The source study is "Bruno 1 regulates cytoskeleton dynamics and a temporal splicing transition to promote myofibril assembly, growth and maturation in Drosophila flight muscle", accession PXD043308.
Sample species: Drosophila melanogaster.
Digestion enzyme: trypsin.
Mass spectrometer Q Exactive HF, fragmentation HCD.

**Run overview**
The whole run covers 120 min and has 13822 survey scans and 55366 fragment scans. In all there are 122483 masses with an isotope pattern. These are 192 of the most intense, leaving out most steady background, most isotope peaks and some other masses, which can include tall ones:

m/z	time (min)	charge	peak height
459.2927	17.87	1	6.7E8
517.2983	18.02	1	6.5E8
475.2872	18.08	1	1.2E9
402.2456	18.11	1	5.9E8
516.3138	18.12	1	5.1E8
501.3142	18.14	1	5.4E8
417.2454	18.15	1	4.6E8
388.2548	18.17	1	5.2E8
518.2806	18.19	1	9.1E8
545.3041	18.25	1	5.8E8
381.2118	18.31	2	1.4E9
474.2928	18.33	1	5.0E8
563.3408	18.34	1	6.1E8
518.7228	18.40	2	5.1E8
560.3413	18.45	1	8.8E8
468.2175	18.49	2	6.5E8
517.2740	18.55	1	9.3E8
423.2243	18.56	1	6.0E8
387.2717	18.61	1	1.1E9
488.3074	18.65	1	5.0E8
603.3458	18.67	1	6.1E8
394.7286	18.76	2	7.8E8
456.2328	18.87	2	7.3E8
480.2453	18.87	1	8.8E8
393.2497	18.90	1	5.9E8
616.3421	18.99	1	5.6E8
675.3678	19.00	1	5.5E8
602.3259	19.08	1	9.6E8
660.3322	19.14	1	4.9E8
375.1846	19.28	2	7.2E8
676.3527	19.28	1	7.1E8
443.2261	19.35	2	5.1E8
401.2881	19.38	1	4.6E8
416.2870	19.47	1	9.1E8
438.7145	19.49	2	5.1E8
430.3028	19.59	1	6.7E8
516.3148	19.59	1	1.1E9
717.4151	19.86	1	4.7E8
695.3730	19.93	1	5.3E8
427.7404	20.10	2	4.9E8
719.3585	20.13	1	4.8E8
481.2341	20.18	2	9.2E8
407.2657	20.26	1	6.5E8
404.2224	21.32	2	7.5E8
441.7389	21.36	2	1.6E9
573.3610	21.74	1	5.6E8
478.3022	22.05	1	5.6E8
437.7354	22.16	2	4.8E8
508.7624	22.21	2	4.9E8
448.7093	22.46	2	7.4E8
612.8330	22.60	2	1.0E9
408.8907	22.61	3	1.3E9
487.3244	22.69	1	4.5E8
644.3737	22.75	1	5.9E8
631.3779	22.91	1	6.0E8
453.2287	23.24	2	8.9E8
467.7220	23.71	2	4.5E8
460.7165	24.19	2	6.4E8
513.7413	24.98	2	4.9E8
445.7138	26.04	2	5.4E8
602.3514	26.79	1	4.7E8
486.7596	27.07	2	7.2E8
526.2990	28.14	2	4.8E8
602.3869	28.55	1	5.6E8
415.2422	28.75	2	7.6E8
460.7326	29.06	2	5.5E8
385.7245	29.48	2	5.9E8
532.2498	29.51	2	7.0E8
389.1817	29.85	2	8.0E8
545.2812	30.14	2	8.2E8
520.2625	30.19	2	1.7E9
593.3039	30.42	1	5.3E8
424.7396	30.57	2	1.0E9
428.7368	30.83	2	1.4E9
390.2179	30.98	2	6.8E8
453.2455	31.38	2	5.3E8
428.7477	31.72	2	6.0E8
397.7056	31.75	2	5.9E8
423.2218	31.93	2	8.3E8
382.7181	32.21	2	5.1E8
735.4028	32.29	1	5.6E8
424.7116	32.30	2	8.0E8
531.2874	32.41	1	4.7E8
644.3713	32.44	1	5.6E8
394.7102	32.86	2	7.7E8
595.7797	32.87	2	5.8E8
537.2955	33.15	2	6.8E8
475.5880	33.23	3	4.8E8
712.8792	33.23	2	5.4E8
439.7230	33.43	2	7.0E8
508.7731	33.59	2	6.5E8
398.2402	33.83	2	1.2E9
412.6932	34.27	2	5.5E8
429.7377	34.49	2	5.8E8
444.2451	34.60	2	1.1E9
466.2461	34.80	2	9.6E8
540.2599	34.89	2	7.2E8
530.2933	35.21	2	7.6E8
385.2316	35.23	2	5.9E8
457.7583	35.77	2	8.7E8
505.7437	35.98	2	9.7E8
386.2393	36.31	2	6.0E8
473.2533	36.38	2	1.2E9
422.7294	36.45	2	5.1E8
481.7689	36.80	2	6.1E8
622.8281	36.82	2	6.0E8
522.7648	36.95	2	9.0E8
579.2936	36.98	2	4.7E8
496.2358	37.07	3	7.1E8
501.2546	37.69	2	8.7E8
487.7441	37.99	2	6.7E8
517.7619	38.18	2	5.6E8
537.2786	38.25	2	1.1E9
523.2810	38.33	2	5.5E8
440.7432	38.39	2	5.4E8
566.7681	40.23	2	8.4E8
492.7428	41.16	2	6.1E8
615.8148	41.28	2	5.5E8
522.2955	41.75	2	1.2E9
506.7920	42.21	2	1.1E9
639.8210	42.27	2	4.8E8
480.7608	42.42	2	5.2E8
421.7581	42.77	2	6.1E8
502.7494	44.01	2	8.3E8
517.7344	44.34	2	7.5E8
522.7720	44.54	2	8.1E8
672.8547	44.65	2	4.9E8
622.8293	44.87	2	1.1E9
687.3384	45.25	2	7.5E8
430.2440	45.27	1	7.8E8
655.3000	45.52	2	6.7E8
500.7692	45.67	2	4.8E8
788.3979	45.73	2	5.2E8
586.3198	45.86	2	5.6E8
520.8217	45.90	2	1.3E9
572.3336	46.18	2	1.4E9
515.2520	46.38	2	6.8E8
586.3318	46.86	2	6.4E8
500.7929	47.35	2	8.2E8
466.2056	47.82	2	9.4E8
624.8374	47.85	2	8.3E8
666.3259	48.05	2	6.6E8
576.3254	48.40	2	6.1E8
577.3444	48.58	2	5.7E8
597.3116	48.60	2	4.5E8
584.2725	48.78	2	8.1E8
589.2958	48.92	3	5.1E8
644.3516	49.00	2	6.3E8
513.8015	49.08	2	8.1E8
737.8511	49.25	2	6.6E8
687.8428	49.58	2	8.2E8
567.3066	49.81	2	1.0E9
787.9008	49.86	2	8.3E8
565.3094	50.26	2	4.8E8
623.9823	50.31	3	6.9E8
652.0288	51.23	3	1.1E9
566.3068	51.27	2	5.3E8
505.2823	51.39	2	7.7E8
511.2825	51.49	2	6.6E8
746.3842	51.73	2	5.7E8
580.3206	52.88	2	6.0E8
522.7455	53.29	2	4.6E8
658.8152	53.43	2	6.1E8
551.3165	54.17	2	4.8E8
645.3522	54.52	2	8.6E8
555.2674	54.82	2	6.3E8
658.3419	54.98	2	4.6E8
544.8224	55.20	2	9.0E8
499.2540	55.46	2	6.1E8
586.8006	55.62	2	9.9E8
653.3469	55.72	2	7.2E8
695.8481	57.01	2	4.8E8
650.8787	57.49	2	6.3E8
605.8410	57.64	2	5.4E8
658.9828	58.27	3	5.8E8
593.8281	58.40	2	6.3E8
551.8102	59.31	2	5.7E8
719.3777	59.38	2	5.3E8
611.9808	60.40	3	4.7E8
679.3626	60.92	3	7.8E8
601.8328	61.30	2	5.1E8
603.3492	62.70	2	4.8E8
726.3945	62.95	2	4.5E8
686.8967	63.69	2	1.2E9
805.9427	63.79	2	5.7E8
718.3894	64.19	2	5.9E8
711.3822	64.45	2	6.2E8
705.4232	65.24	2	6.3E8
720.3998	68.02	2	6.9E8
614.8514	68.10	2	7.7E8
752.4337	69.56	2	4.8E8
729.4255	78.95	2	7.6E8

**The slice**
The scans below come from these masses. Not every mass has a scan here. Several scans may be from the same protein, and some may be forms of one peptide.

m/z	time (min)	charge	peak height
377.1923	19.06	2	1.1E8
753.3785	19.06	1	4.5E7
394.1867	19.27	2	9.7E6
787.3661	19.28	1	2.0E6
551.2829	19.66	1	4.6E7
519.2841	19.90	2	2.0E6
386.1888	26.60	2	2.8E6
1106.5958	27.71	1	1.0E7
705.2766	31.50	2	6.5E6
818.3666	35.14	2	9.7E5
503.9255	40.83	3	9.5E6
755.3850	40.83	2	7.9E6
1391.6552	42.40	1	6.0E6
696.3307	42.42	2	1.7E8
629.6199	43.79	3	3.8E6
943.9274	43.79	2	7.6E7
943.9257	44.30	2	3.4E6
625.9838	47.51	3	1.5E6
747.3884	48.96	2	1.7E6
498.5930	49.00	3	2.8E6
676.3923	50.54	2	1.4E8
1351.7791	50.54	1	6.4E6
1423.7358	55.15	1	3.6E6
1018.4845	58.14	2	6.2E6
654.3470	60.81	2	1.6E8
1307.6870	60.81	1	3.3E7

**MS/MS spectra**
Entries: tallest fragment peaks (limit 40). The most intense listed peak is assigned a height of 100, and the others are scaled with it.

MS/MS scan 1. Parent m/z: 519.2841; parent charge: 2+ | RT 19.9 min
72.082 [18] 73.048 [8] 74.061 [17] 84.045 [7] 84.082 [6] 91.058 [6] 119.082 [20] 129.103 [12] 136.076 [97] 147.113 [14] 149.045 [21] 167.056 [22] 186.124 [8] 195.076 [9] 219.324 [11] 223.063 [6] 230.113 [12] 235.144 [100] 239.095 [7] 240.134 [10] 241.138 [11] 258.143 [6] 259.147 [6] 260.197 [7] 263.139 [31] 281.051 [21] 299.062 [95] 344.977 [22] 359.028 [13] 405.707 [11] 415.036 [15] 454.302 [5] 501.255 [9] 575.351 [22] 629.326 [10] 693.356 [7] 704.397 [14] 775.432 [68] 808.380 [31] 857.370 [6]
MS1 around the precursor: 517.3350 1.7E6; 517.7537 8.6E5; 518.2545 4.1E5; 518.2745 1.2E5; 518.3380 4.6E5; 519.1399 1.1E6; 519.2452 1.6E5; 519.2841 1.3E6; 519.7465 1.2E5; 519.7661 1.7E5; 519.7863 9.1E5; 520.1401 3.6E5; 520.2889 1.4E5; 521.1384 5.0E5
Interpreted peaks: 235.144 is a2 | 136.076 is Imm-Y | 775.432 is y7 | 263.139 is b2 | 575.351 is y5 | 72.082 is Imm-V | 704.397 is y6 | 147.113 is y1 | 129.103 is y1-H2O | 84.045 is Imm-E-H2O | 84.082 is Imm-K-NH3
Putative peptide: YVAEGSK[Carbamidomethyl]VK (likely, 70%)

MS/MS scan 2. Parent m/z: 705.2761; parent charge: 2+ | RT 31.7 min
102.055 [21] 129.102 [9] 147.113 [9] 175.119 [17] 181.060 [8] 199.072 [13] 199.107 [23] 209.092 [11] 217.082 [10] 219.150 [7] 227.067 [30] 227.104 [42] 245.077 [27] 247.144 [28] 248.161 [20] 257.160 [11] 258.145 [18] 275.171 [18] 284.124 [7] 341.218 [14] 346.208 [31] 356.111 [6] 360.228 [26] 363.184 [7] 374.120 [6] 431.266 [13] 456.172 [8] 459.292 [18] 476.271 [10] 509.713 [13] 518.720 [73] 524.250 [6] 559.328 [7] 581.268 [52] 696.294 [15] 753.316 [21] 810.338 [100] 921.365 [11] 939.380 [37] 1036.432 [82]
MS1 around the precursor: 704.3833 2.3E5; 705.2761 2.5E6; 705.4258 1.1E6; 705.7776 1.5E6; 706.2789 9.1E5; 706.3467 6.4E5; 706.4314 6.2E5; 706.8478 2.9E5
Interpreted peaks: 810.338 is y8 | 1036.432 is y10 | 518.720 is y10++ | 581.268 is y5 | 227.104 is int. EP | 939.380 is y9 | 227.067 is b2-H2O | 245.077 is b2 | 199.107 is int. EP-CO | 102.055 is a1 | 753.316 is y7 | 175.119 is y1 | 696.294 is y6 | 509.713 is y10-H2O++ | 209.092 is int. EP-H2O | 921.365 is y9-H2O | 217.082 is a2 | 456.172 is int. PEGGD | 284.124 is int. PEG | 374.120 is b3 | 524.250 is y4 | 356.111 is b3-H2O
Putative peptide: EDEPEGGDGGYER (confident, 99%)

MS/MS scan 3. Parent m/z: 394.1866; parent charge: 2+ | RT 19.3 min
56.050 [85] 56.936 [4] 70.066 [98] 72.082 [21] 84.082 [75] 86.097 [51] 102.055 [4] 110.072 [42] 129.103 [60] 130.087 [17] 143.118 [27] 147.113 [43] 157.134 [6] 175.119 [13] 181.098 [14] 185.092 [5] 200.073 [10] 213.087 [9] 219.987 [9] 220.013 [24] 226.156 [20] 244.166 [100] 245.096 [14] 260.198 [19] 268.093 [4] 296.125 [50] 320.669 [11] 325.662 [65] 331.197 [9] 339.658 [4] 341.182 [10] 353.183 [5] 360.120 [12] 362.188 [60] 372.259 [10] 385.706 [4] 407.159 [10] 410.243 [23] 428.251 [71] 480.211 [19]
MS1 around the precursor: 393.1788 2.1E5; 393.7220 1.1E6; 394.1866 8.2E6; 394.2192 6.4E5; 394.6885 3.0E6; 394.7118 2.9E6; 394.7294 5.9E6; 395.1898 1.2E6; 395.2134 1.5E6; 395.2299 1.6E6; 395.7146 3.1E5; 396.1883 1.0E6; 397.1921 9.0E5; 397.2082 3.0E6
Interpreted peaks: 244.166 is y2 | 70.066 is Imm-P | 84.082 is Imm-K-NH3 | 428.251 is y4 | 129.103 is y1-H2O | 362.188 is precursor-CH4SO++ | 296.125 is b3-CH4SO | 147.113 is y1 | 410.243 is y4-H2O | 226.156 is y2-H2O | 480.211 is b5-CH4SO | 130.087 is y1-NH3 | 245.096 is b2 | 181.098 is b2-CH4SO | 360.120 is b3 | 320.669 is y6++ | 331.197 is y3
Putative peptide: M[Oxidation]PDPSPK (confident, 99%)

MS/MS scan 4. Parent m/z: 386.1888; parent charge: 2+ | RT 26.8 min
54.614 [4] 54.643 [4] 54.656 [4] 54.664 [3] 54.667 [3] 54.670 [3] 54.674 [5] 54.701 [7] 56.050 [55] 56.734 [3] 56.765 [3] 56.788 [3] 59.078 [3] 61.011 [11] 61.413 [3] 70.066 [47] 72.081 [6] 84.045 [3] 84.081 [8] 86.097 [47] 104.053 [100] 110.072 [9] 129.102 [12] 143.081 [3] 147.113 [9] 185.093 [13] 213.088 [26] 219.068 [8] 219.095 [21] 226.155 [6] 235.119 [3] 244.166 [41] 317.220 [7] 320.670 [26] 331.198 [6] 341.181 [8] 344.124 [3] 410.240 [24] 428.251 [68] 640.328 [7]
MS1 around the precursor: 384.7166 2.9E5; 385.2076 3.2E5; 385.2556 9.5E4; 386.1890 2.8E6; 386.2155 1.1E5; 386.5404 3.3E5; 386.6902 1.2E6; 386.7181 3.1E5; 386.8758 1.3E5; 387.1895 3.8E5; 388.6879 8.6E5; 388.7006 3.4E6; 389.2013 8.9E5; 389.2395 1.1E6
Relative to scan 3, this peptide measures about 16.00 Da lighter. The peaks in common include that scan's y1, y2, y3, y4 and y6++. Moved by the same mass: scan 3's b3 to 344.124.
Interpreted peaks: 104.053 is Imm-M | 428.251 is y4 | 70.066 is Imm-P | 244.166 is y2 | 213.088 is int. PD | 320.670 is y6++ | 410.240 is y4-H2O | 185.093 is int. PS | 129.102 is y1-H2O | 147.113 is y1 | 84.081 is Imm-K-NH3 | 640.328 is y6 | 331.198 is y3 | 226.155 is y2-H2O | 344.124 is b3
Putative peptide: MPDPSPK (confident, 99%)

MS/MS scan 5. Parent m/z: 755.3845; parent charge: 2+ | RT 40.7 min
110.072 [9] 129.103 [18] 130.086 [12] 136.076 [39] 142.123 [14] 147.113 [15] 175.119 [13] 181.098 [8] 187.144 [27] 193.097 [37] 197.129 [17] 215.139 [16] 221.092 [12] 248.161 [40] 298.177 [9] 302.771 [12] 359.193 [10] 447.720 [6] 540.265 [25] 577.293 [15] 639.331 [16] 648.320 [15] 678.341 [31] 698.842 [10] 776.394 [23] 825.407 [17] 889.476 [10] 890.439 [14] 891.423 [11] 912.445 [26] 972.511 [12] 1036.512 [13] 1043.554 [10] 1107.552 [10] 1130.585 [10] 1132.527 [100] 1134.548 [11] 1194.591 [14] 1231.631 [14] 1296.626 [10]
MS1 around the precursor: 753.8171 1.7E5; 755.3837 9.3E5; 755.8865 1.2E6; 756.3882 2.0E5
Interpreted peaks: 248.161 is y2 | 136.076 is Imm-Y | 187.144 is a2 | 540.265 is y4 | 776.394 is y6 | 129.103 is y1-H2O | 197.129 is b2-H2O | 639.331 is y5 | 215.139 is b2 | 147.113 is y1 | 648.320 is y11++ | 1194.591 is y10 | 1231.631 is y11-CH4SO | 1036.512 is y8 | 972.511 is y8-CH4SO | 130.086 is y1-NH3 | 698.842 is y12++ | 889.476 is y7 | 1043.554 is y9-CH4SO | 1107.552 is y9 | 1130.585 is y10-CH4SO | 359.193 is y3-H2O | 298.177 is b3-H2O | 110.072 is Imm-H
Putative peptide: ITTSAM[Oxidation]LHVYETK (confident, 99%)

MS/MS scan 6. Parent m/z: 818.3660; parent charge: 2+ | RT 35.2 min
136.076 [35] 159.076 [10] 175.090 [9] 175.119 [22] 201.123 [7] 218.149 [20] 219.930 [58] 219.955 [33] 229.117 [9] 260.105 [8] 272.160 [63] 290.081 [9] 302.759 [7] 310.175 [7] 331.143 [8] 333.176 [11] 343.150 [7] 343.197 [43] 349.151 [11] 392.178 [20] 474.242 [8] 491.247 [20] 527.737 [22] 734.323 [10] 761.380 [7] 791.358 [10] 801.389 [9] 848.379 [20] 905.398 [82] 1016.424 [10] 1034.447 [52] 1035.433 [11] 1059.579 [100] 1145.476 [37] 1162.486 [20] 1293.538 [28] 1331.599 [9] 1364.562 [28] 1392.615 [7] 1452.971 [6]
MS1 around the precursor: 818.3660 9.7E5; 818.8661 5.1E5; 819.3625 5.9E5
Interpreted peaks: 905.398 is y11 | 272.160 is b3 | 1034.447 is y12 | 343.197 is b4 | 1145.476 is b13 | 1364.562 is y15 | 1293.538 is y14 | 848.379 is y10 | 218.149 is y2 | 1162.486 is y13 | 491.247 is y5 | 333.176 is y3 | 159.076 is b2 | 1016.424 is y12-H2O | 791.358 is y9 | 734.323 is y8 | 260.105 is int. MQ | 331.143 is int. AMQ | 474.242 is b5 | 201.123 is y2-NH3
Putative peptide: SAIAMQEGGGGGESADAK (confident, 99%)

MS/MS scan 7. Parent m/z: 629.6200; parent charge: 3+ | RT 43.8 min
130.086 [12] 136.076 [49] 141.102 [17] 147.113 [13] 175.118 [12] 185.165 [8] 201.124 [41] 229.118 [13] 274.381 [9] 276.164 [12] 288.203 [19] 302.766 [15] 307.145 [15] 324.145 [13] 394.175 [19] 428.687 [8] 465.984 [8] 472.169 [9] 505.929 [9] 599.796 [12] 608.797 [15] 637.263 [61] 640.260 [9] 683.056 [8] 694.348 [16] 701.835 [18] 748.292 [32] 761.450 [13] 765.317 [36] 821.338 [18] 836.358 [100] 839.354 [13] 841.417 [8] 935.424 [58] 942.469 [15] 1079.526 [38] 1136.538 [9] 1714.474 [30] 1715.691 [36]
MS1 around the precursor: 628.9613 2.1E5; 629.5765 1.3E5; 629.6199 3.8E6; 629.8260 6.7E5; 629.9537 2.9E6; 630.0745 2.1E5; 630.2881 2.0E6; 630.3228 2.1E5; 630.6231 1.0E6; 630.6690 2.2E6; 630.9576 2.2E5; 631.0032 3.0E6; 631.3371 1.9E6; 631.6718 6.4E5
Interpreted peaks: 836.358 is y7 | 637.263 is y5 | 935.424 is y8 | 136.076 is Imm-Y | 201.124 is a2 | 765.317 is y6 | 748.292 is y6-NH3 | 394.175 is y3 | 821.338 is b8-H2O | 307.145 is y2 | 229.118 is b2 | 839.354 is b8 | 147.113 is y1 | 130.086 is y1-NH3
Putative peptide: VEDSGTYSIVAQNESC[Carbamidomethyl]K (confident, 99%)

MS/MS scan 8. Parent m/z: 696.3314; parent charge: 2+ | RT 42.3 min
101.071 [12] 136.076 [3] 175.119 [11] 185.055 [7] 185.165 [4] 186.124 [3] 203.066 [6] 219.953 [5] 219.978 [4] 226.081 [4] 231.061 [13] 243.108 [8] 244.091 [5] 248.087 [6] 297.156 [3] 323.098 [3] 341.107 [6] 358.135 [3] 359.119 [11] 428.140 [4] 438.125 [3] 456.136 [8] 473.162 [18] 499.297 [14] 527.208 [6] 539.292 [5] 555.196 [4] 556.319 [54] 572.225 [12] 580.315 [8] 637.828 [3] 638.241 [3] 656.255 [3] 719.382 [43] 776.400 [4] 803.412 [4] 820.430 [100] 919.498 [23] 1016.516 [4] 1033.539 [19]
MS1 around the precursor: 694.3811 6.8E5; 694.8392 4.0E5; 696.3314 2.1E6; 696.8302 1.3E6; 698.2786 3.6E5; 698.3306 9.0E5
Interpreted peaks: 820.430 is y7 | 556.319 is y5 | 719.382 is y6 | 919.498 is y8 | 1033.539 is y9 | 473.162 is b4 | 499.297 is y4 | 231.061 is b2 | 101.071 is Imm-Q | 572.225 is b5 | 175.119 is y1 | 359.119 is b3 | 456.136 is b4-NH3 | 243.108 is int. QN | 203.066 is a2 | 341.107 is b3-H2O | 539.292 is y5-NH3 | 244.091 is int. DQ | 1016.516 is y9-NH3 | 136.076 is Imm-Y | 358.135 is int. DQN | 656.255 is b6-NH3
Putative peptide: DDQNVTYGPNIR (confident, 99%)

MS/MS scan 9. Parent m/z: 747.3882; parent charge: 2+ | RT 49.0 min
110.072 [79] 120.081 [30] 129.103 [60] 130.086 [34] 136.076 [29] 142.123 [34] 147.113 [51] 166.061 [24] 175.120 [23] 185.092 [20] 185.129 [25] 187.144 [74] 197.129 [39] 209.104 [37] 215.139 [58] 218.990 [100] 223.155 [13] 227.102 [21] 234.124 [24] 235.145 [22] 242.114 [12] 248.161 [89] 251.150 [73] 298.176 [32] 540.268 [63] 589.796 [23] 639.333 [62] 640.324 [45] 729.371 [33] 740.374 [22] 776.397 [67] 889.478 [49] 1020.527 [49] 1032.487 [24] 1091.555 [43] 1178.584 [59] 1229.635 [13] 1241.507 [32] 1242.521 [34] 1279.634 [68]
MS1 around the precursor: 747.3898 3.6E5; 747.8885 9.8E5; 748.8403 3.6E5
Relative to scan 5, the neutral mass is about 15.99 Da lighter. Recurring here: scan 5's b2, y1, y2, y4, y5, y6 and y7. Moved by the same mass, divided by the ion's charge: that scan's y8 to 1020.527, y9 to 1091.555, y10 to 1178.584, y11++ to 640.324.
Interpreted peaks: 248.161 is y2 | 110.072 is Imm-H | 187.144 is a2 | 251.150 is int. LH | 1279.634 is y11 | 776.397 is y6 | 540.268 is y4 | 639.333 is y5 | 129.103 is y1-H2O | 1178.584 is y10 | 215.139 is b2 | 147.113 is y1 | 889.478 is y7 | 1020.527 is y8 | 640.324 is y11++ | 1091.555 is y9 | 197.129 is b2-H2O | 130.086 is y1-NH3 | 298.176 is b3-H2O | 136.076 is Imm-Y | 589.796 is y10++ | 223.155 is int. LH-CO
Putative peptide: ITTSAMLHVYETK (confident, 99%)

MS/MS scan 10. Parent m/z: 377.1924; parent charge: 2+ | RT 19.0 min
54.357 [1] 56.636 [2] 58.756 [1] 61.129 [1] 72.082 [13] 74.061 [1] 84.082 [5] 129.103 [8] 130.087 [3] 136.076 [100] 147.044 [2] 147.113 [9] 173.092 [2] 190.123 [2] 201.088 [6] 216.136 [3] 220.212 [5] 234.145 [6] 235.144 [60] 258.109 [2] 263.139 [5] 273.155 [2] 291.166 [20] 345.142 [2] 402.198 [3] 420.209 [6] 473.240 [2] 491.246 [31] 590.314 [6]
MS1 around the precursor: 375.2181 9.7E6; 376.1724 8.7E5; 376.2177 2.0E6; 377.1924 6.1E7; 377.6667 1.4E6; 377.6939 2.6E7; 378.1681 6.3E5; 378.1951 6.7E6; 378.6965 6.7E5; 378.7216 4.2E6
Interpreted peaks: 136.076 is Imm-Y | 235.144 is a2 | 491.246 is y5 | 291.166 is y3 | 72.082 is Imm-V | 147.113 is y1 | 129.103 is y1-H2O | 590.314 is y6 | 420.209 is y4 | 234.145 is y2 | 201.088 is int. AE | 263.139 is b2 | 84.082 is Imm-K-NH3 | 130.087 is y1-NH3 | 402.198 is y4-H2O | 216.136 is y2-H2O | 258.109 is int. AEG | 273.155 is y3-H2O | 345.142 is int. AEGS | 473.240 is y5-H2O | 173.092 is int. AE-CO
Putative peptide: YVAEGSK (confident, 99%)

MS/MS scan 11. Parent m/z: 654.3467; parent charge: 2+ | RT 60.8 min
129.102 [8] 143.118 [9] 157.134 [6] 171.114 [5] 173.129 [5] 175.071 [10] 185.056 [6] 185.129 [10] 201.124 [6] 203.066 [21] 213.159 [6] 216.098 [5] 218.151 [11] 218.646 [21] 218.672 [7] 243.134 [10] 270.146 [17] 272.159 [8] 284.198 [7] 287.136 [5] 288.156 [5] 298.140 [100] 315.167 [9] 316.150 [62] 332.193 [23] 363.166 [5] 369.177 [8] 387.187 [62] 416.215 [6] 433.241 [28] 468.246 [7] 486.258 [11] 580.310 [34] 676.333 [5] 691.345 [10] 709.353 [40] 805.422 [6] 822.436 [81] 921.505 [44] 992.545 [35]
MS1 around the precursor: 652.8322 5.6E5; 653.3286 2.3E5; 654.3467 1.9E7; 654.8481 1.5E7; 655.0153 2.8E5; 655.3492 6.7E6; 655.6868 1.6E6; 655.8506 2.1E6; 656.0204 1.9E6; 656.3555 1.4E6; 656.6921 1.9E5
Interpreted peaks: 298.140 is b3-H2O | 822.436 is y7 | 387.187 is b4 | 316.150 is b3 | 921.505 is y8 | 709.353 is y6 | 992.545 is y9 | 580.310 is y5 | 433.241 is y4 | 332.193 is y3 | 203.066 is b2 | 218.151 is y2 | 486.258 is b5 | 175.071 is a2 | 185.129 is int. LA | 691.345 is y6-H2O | 243.134 is int. LE | 315.167 is y3-NH3 | 143.118 is int. AV-CO | 272.159 is int. SLA | 369.177 is b4-H2O | 129.102 is y1-H2O | 468.246 is b5-H2O | 284.198 is int. LAV | 213.159 is int. VL | 185.056 is b2-H2O | 201.124 is y2-NH3 | 157.134 is int. LA-CO | 416.215 is y4-NH3 | 287.136 is int. TNA | 288.156 is a3 | 216.098 is int. TN | 363.166 is int. FTN | 171.114 is int. AV
Putative peptide: DSLAVLEFTNAK (confident, 99%)

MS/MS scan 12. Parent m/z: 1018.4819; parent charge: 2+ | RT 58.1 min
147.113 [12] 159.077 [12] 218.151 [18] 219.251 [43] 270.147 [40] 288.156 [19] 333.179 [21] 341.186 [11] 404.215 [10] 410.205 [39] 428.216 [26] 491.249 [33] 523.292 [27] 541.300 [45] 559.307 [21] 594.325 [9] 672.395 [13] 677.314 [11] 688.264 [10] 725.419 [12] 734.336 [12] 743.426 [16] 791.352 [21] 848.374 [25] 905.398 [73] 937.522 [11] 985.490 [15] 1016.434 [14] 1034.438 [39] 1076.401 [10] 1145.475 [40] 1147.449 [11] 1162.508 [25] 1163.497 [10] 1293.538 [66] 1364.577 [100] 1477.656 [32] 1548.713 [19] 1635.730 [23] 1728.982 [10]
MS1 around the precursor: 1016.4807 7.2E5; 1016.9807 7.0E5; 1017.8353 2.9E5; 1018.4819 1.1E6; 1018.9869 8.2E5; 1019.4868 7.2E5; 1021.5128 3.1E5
Compared with scan 6, the neutral mass is about 400.23 Da heavier. The peaks in common include that scan's y8, y9, y10, y11, y12, y13, y14 and y15. Shifted by that mass: that scan's b2 to 559.307 (b6 here), b3 to 672.395 (b7 here), b4 to 743.426 (b8 here).
Interpreted peaks: 1364.577 is y15 | 905.398 is y11 | 1293.538 is y14 | 541.300 is b6-H2O | 270.147 is b3-H2O | 1145.475 is y13-NH3 | 1034.438 is y12 | 491.249 is y5 | 1477.656 is y16 | 1162.508 is y13 | 848.374 is y10 | 1635.730 is y18 | 333.179 is y3 | 559.307 is b6 | 791.352 is y9 | 1548.713 is y17 | 288.156 is b3 | 218.151 is y2 | 743.426 is b8 | 985.490 is b10-NH3 | 1016.434 is y12-H2O | 672.395 is b7 | 734.336 is y8 | 725.419 is b8-H2O | 159.077 is int. SA | 147.113 is y1 | 677.314 is y7 | 404.215 is y4
Putative peptide: SSILSAIAMQEGGGGGESADAK (confident, 99%)

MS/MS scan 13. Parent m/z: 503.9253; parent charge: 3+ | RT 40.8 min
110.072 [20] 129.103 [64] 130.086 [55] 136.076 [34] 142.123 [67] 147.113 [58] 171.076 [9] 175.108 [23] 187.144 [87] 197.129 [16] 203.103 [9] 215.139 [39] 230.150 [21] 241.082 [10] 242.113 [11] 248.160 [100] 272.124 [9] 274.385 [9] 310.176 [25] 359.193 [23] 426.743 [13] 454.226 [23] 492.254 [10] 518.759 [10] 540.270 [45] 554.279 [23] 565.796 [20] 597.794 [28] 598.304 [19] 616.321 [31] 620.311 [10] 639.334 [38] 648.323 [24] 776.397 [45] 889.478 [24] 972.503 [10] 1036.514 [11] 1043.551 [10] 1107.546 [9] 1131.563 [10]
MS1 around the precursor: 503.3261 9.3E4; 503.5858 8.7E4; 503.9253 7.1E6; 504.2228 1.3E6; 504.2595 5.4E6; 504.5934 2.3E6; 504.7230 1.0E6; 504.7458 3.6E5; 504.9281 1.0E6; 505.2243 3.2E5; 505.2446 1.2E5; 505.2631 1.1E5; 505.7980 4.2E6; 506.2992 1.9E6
The same neutral mass as scan 5, in a different charge state and at about the same time. Recurring here: scan 5's y2, y4, y5, y6, y7, y8, y9 and y11++.
Interpreted peaks: 248.160 is y2 | 187.144 is a2 | 129.103 is y1-H2O | 147.113 is y1 | 130.086 is y1-NH3 | 776.397 is y6 | 540.270 is y4 | 215.139 is b2 | 639.334 is y5 | 136.076 is Imm-Y | 616.321 is y11-CH4SO++ | 597.794 is y10++ | 889.478 is y7 | 648.323 is y11++ | 175.108 is int. TT-CO | 554.279 is y9++ | 359.193 is y3-H2O | 230.150 is y2-H2O | 565.796 is y10-CH4SO++ | 110.072 is Imm-H | 197.129 is b2-H2O | 1036.514 is y8 | 518.759 is y8++ | 1043.551 is y9-CH4SO | 203.103 is int. TT | 1107.546 is y9
Putative peptide: ITTSAM[Oxidation]LHVYETK (confident, 99%)

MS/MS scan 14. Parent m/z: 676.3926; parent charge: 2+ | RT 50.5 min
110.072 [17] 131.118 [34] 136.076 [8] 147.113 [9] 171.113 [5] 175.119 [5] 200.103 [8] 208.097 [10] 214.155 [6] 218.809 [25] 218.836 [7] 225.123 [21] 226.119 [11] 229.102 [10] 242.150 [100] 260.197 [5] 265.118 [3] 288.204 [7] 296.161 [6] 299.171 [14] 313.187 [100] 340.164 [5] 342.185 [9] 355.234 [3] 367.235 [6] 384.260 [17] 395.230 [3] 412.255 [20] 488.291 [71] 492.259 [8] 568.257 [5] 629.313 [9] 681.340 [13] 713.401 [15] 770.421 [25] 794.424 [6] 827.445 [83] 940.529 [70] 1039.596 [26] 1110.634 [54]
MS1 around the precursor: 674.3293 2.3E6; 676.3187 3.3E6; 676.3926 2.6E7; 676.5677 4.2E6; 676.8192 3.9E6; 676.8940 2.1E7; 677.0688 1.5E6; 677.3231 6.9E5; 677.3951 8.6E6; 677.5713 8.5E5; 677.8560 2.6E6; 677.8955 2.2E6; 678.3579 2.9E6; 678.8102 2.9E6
Interpreted peaks: 242.150 is b2 | 313.187 is b3 | 827.445 is y8 | 488.291 is y4 | 940.529 is y9 | 1110.634 is y11 | 1039.596 is y10 | 770.421 is y7 | 225.123 is b2-NH3 | 412.255 is b4 | 384.260 is a4 | 713.401 is y6 | 299.171 is int. QAV | 226.119 is int. PQ | 229.102 is int. PM | 342.185 is int. PMI | 147.113 is y1 | 200.103 is int. QA | 214.155 is a2 | 296.161 is b3-NH3 | 171.113 is int. AV | 260.197 is y2 | 340.164 is int. GGPQ | 395.230 is b4-NH3
Putative peptide: LQAVIGGPQPMIK (confident, 99%)

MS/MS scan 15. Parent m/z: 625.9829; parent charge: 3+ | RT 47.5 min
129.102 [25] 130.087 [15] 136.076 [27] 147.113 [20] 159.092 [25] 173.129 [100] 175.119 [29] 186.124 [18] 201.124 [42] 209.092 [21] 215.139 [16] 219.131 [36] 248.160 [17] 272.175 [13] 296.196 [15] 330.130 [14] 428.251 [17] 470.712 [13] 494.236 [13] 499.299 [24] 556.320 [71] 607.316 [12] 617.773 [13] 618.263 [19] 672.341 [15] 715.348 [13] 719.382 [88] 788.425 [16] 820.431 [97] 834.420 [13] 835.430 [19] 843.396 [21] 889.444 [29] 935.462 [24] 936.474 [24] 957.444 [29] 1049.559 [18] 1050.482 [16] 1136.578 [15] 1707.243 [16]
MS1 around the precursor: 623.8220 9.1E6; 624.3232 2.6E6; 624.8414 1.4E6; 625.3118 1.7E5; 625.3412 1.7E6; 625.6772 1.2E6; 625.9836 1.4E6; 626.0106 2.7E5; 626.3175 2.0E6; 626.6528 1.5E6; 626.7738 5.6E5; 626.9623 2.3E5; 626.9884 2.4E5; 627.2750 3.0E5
Interpreted peaks: 173.129 is int. VT-CO | 820.431 is y7 | 719.382 is y6 | 556.320 is y5 | 201.124 is int. VT | 957.444 is b7 | 175.119 is y1 | 136.076 is Imm-Y | 159.092 is Imm-W | 499.299 is y4 | 843.396 is b6 | 715.348 is b5 | 272.175 is a2 | 470.712 is b7-NH3++
Putative peptide: WLK[Carbamidomethyl]DDQNVTYGPNIR (possible, 45%); else [Carbamidomethyl]-WLKDDQNVTYGPNIR (unlikely, 25%)
The peaks do not settle the modification site.

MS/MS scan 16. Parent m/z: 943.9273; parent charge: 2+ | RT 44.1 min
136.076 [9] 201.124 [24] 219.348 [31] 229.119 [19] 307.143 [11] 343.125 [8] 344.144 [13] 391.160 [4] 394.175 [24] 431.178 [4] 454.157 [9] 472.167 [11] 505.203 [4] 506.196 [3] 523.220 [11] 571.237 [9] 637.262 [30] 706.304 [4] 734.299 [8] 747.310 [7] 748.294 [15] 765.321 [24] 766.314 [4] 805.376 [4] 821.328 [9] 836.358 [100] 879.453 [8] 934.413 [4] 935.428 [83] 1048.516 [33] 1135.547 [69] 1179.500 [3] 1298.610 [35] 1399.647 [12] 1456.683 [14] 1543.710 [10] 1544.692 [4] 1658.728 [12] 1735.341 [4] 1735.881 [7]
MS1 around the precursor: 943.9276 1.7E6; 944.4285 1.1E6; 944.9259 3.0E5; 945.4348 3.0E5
The same neutral mass as scan 7, in a different charge state and at about the same time. Shared peaks include that scan's b2, y2, y3, y5, y6, y7 and y8.
Interpreted peaks: 836.358 is y7 | 935.428 is y8 | 1135.547 is y10 | 1298.610 is y11 | 1048.516 is y9 | 637.262 is y5 | 201.124 is a2 | 394.175 is y3 | 765.321 is y6 | 229.119 is b2 | 748.294 is y6-NH3 | 1456.683 is y13 | 344.144 is b3 | 1658.728 is y15 | 1399.647 is y12 | 523.220 is y4 | 307.143 is y2 | 1543.710 is y14 | 571.237 is b6-H2O | 821.328 is b8-H2O | 136.076 is Imm-Y | 734.299 is b7-H2O | 747.310 is y6-H2O | 934.413 is b9-H2O | 431.178 is b4 | 505.203 is y4-H2O | 506.196 is y4-NH3
Putative peptide: VEDSGTYSIVAQNESC[Carbamidomethyl]K (confident, 99%)

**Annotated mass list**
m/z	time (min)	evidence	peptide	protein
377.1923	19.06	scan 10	YVAEGSK	Strn-Mlck
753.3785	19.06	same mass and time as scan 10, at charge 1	YVAEGSK	Strn-Mlck
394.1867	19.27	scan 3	M[Oxidation]PDPSPK	Strn-Mlck
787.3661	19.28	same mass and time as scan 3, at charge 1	M[Oxidation]PDPSPK	Strn-Mlck
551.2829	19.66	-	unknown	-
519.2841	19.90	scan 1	YVAEGSK[Carbamidomethyl]VK (uncertain)	Strn-Mlck, if the peptide is right
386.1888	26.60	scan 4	MPDPSPK	Strn-Mlck
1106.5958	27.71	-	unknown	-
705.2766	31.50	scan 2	EDEPEGGDGGYER	Strn-Mlck
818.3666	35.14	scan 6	SAIAMQEGGGGGESADAK	Strn-Mlck
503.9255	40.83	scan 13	ITTSAM[Oxidation]LHVYETK	Strn-Mlck
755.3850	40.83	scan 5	ITTSAM[Oxidation]LHVYETK	Strn-Mlck
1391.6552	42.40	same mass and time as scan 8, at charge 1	DDQNVTYGPNIR	Strn-Mlck
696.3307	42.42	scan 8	DDQNVTYGPNIR	Strn-Mlck
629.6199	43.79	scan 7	VEDSGTYSIVAQNESC[Carbamidomethyl]K	Strn-Mlck
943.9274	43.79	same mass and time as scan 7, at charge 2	VEDSGTYSIVAQNESC[Carbamidomethyl]K	Strn-Mlck
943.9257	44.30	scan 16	VEDSGTYSIVAQNESC[Carbamidomethyl]K	Strn-Mlck
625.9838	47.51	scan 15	WLK[Carbamidomethyl]DDQNVTYGPNIR (only a guess)	Strn-Mlck, if the peptide is right
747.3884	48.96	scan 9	ITTSAMLHVYETK	Strn-Mlck
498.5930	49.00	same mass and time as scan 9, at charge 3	ITTSAMLHVYETK	Strn-Mlck
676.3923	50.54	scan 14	LQAVIGGPQPMIK	Strn-Mlck
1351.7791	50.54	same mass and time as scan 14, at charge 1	LQAVIGGPQPMIK	Strn-Mlck
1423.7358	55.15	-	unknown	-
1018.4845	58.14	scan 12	SSILSAIAMQEGGGGGESADAK	Strn-Mlck
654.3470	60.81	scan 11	DSLAVLEFTNAK	Strn-Mlck
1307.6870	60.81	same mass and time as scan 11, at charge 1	DSLAVLEFTNAK	Strn-Mlck

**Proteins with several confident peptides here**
- Scans 2, 3, 4, 5, 6, 7, 8, 9, 10, 11, 12, 13, 14 and 16: 10 peptides of Stretchin-Mlck, isoform R (Strn-Mlck, A1ZA73). These scans cover residues 914-935, 944-956, 960-966, 979-985, 988-1000, 1004-1015 and 1020-1061 of its 1918 residues. Scans 1 and 15 may belong here too.